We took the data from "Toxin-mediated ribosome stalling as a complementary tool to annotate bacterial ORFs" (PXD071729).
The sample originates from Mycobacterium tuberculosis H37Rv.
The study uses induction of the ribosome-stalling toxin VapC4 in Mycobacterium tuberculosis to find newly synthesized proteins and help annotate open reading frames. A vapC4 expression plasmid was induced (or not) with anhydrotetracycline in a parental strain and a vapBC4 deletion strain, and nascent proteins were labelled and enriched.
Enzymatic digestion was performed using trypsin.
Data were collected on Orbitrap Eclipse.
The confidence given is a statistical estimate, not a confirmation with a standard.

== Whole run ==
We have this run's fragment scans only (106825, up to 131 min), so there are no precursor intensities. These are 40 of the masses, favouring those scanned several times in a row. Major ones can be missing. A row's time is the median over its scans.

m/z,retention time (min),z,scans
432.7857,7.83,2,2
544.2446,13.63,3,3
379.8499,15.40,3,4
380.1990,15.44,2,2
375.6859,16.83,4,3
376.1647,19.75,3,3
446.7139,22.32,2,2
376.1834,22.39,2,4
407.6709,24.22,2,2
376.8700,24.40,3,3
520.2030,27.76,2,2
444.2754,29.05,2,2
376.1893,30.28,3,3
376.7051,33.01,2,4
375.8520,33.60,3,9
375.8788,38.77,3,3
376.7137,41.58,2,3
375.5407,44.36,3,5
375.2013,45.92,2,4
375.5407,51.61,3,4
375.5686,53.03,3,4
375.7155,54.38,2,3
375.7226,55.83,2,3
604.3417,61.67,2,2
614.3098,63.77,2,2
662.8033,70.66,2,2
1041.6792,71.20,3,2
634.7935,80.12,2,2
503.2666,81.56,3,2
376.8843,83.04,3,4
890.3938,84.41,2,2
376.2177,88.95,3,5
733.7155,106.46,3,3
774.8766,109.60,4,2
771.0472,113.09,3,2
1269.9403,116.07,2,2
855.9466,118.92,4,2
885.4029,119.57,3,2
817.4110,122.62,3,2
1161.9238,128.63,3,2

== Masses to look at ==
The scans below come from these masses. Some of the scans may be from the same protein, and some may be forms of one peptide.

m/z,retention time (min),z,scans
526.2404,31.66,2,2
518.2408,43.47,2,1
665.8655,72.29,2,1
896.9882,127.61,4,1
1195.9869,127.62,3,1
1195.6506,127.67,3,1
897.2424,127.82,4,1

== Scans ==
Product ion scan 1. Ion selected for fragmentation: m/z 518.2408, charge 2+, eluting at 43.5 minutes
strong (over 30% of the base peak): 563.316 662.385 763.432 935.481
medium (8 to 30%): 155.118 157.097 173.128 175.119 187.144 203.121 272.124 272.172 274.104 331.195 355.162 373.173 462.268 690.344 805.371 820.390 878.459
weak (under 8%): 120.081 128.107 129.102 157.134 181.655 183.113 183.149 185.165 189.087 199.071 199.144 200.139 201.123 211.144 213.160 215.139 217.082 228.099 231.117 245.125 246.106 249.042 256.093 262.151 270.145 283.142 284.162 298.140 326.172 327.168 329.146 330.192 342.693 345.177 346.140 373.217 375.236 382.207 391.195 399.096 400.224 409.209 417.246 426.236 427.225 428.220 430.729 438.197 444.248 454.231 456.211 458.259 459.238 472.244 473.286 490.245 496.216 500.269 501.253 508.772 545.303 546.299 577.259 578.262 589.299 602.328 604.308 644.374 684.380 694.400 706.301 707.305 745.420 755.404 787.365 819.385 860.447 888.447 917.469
Leading candidate: VMDTGDLER
Confidence: 0.90
Source protein: Large ribosomal subunit assembly factor BipA (typA, O06563)
Ions assigned: y1 = 175.119, y3 = 417.246, y5 = 589.299, y6 = 690.344, y7 = 805.371, b2 = 231.117, b3 = 346.140, y3-NH3 = 400.224, y7-H2O = 787.365, a2 = 203.121
Apparently also in the isolation window: VGDTVTSLSR/2 at m/z 517.78, with b2 = 157.097, y2 = 262.151, b3 = 272.124, b4 = 373.173, y3 = 375.236, y4 = 462.268, b5 = 472.244, y5 = 563.316, y6 = 662.385, y7 = 763.432, y8 = 878.459, y9 = 935.481

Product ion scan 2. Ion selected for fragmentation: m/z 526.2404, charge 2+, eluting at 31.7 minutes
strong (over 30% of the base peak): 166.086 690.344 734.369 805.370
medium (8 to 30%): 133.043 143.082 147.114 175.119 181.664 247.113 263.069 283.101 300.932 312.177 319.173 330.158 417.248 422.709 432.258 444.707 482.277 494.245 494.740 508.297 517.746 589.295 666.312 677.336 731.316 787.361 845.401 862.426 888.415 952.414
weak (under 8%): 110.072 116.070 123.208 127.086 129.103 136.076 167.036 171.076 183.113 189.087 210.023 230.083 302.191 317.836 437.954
Against scan 1, the neutral mass is about 16.00 Da heavier. Recurring here: scan 1's y1, y3, y5, y6 and y7. Shifted by that mass: that scan's b2 to 247.113.
Leading candidate: VM(+15.99)DTGDLER
Confidence: 0.99
Source protein: Large ribosomal subunit assembly factor BipA (typA, O06563)
Ions assigned: y1 = 175.119, y3 = 417.248, y5 = 589.295, y6 = 690.344, y7 = 805.370, y8 = 952.414, b2 = 247.113, y7-H2O = 787.361, b2-CH4SO = 183.113, p-CH4SO(2+) = 494.245
Apparently also in the isolation window: STQGNMISGR/2 at m/z 525.75, with b2 = 189.087, y3 = 319.173, y4 = 432.258, y7 = 734.369, y8 = 862.426

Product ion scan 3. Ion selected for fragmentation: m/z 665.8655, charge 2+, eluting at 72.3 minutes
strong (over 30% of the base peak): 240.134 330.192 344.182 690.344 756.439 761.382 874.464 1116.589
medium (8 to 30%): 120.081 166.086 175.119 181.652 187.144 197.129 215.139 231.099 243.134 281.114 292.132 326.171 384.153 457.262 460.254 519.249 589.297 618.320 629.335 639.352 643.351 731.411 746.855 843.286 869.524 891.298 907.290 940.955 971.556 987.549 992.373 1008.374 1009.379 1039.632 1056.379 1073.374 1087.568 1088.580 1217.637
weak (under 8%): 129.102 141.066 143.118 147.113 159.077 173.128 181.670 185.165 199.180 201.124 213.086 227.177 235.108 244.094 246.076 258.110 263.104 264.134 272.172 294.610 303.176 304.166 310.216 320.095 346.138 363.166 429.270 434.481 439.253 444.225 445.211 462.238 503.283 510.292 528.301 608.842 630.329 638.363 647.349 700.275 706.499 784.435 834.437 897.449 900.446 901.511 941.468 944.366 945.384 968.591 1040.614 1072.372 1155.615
Leading candidate: ITELLATEGVER
Confidence: 0.99
Source protein: Large ribosomal subunit assembly factor BipA (typA, O06563)
Ions assigned: y1 = 175.119, y2 = 304.166, y4 = 460.254, y5 = 589.297, y6 = 690.344, y7 = 761.382, y8 = 874.464, y9 = 987.549, y10 = 1116.589, y11 = 1217.637, b2 = 215.139, b3 = 344.182, b4 = 457.262, b2-H2O = 197.129, b3-H2O = 326.171, b4-H2O = 439.253, a2 = 187.144, a4 = 429.270
Apparently also in the isolation window: QYAVLPASQVVR/2 at m/z 665.88, with b2 = 292.132, b3 = 363.166, b4 = 462.238, y7 = 756.439, y8 = 869.524, y9 = 968.591, y10 = 1039.632

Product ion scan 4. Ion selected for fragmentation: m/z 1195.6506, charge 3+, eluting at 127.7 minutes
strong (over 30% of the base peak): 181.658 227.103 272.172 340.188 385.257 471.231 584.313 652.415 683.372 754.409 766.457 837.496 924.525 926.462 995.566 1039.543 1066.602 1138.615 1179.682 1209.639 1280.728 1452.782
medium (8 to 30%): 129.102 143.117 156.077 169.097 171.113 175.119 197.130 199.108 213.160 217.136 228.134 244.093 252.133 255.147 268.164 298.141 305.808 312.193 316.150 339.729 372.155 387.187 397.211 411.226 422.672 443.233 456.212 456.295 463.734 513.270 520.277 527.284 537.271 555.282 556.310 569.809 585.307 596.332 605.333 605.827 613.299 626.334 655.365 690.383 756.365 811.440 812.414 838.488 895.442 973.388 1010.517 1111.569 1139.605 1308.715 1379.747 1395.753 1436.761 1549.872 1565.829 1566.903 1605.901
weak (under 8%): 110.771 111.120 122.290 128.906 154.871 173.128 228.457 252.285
Leading candidate: KPTDAAVAGDIVAVAGLPEIMIGDTLAASANPVALPR
Confidence: 0.99
Source protein: Large ribosomal subunit assembly factor BipA (typA, O06563)
Ions assigned: y1 = 175.119, y2 = 272.172, y3 = 385.257, y4 = 456.295, y6 = 652.415, y7 = 766.457, y8 = 837.496, y9 = 924.525, y10 = 995.566, y11 = 1066.602, y12 = 1179.682, y13 = 1280.728, y14 = 1395.753, y15 = 1452.782, b5 = 513.270, b6 = 584.313, b7 = 683.372, b8 = 754.409, b9 = 811.440, b10 = 926.462, b10(2+) = 463.734, b11 = 1039.543, b11(2+) = 520.277, b12 = 1138.615, b12(2+) = 569.809, b13 = 1209.639, b13(2+) = 605.333, b14 = 1308.715, b15 = 1379.747, b15(2+) = 690.383, b16 = 1436.761, b17 = 1549.872, y2-NH3 = 255.147, b9-H2O(2+) = 397.211, b13-H2O(2+) = 596.332, a6 = 556.310, AV-CO internal = 143.117, AV internal = 171.113, PV internal = 197.130, PT internal = 199.108, IV internal = 213.160, PE internal = 227.103, VAG internal = 228.134, AGD internal = 244.093, GLP internal = 268.164, LPE internal = 340.188, IGDT internal = 387.187, PTDAA internal = 456.212, PEIM internal = 471.231, PTDAAV internal = 555.282

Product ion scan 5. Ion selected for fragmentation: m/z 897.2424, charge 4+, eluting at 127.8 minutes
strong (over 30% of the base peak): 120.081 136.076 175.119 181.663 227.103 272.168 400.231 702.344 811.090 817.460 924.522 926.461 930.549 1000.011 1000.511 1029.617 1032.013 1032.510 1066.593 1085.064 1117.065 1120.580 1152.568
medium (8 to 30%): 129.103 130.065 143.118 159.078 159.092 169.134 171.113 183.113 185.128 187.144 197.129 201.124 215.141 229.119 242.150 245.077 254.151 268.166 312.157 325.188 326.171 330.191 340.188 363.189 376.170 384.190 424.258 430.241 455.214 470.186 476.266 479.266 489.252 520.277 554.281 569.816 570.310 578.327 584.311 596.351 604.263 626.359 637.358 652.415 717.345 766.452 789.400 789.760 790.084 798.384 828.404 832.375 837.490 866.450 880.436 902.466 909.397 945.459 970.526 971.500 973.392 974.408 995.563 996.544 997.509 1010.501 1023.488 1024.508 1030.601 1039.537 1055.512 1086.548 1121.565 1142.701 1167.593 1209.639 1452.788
Leading candidate: KPTDAAVAGDIVAVAGLPEIMIGDTLAASANPVALPR as its M+1 isotope
Confidence: 0.90
Source protein: Large ribosomal subunit assembly factor BipA (typA, O06563)
Ions assigned: y1 = 175.119, y2 = 272.168, y6 = 652.415, y7 = 766.452, y8 = 837.490, y9 = 924.522, y10 = 995.563, y11 = 1066.593, y15 = 1452.788, b6 = 584.311, b10 = 926.461, b11 = 1039.537, b11(2+) = 520.277, b12(2+) = 569.816, b13 = 1209.639, b10-NH3(2+) = 455.214, b12-H2O = 1120.580, b12-NH3 = 1121.565

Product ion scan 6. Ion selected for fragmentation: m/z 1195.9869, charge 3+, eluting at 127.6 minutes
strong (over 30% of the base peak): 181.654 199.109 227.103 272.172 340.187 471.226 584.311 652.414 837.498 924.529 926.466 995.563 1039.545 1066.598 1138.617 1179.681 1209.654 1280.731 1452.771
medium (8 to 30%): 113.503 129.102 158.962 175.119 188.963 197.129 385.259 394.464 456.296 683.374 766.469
Leading candidate: KPTDAAVAGDIVAVAGLPEIMIGDTLAASANPVALPR as its M+1 isotope
Confidence: 0.99
Source protein: Large ribosomal subunit assembly factor BipA (typA, O06563)
Ions assigned: y1 = 175.119, y2 = 272.172, y3 = 385.259, y4 = 456.296, y6 = 652.414, y7 = 766.469, y8 = 837.498, y9 = 924.529, y10 = 995.563, y11 = 1066.598, y12 = 1179.681, y13 = 1280.731, y15 = 1452.771, b6 = 584.311, b7 = 683.374, b10 = 926.466, b11 = 1039.545, b12 = 1138.617, b13 = 1209.654, PV internal = 197.129, PT internal = 199.109, PE internal = 227.103, LPE internal = 340.187, PEIM internal = 471.226

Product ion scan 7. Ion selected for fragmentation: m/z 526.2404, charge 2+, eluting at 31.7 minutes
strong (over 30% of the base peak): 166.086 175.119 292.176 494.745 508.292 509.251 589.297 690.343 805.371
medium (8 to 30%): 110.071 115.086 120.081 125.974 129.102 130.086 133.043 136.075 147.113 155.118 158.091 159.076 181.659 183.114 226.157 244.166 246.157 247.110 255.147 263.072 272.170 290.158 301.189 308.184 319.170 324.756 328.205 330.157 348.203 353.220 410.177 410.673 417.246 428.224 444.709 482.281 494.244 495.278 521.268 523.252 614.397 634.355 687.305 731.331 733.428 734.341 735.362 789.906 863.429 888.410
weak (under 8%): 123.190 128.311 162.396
The same precursor as scan 2 and at about the same time. The peaks in common include scan 2's b2, y1, y3, y5, y6 and y7.
Leading candidate: VM(+15.99)DTGDLER
Confidence: 0.99
Source protein: Large ribosomal subunit assembly factor BipA (typA, O06563)
Ions assigned: y1 = 175.119, y3 = 417.246, y5 = 589.297, y6 = 690.343, y7 = 805.371, b2 = 247.110, y1-NH3 = 158.091, y8-CH4SO = 888.410, b2-CH4SO = 183.114, p-CH4SO(2+) = 494.244

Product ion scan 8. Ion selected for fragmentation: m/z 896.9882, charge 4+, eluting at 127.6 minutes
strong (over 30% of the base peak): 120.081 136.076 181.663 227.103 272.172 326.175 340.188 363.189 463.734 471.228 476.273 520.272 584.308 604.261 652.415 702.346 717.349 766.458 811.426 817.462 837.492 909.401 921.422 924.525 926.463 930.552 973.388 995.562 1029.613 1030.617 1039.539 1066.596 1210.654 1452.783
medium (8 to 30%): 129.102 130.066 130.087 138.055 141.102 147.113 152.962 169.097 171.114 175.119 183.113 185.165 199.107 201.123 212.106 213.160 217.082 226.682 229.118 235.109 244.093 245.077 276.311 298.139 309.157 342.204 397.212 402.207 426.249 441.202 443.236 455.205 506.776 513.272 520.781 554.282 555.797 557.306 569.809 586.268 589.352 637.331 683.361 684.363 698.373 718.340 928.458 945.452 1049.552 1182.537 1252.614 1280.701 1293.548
The same neutral mass as scan 4, at another charge and at about the same time. Shared peaks include scan 4's y2, y6, y7, y8, y9, y10, y11 and y15.
Leading candidate: KPTDAAVAGDIVAVAGLPEIMIGDTLAASANPVALPR
Confidence: 0.90
Source protein: Large ribosomal subunit assembly factor BipA (typA, O06563)
Ions assigned: y1 = 175.119, y2 = 272.172, y6 = 652.415, y7 = 766.458, y8 = 837.492, y9 = 924.525, y10 = 995.562, y11 = 1066.596, y14(2+) = 698.373, y15 = 1452.783, b5 = 513.272, b6 = 584.308, b7 = 683.361, b9 = 811.426, b10 = 926.463, b10(2+) = 463.734, b11 = 1039.539, b11(2+) = 520.272, b12(2+) = 569.809, b9-H2O(2+) = 397.212, AGD internal = 244.093, LPE internal = 340.188, PEIM internal = 471.228

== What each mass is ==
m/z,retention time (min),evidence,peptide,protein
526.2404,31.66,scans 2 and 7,VM(+15.99)DTGDLER,typA
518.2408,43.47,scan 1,VMDTGDLER,typA
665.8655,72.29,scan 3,ITELLATEGVER,typA
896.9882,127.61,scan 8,KPTDAAVAGDIVAVAGLPEIMIGDTLAASANPVALPR,typA
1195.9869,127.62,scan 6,KPTDAAVAGDIVAVAGLPEIMIGDTLAASANPVALPR as its M+1 isotope,typA
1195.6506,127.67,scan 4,KPTDAAVAGDIVAVAGLPEIMIGDTLAASANPVALPR,typA
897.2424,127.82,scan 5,KPTDAAVAGDIVAVAGLPEIMIGDTLAASANPVALPR as its M+1 isotope,typA

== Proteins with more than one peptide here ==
- Scans 1, 2, 3, 4, 5, 6, 7 and 8: 3 peptides of Large ribosomal subunit assembly factor BipA (typA, O06563). These scans cover residues 40-48 and 271-319 of its 628 residues.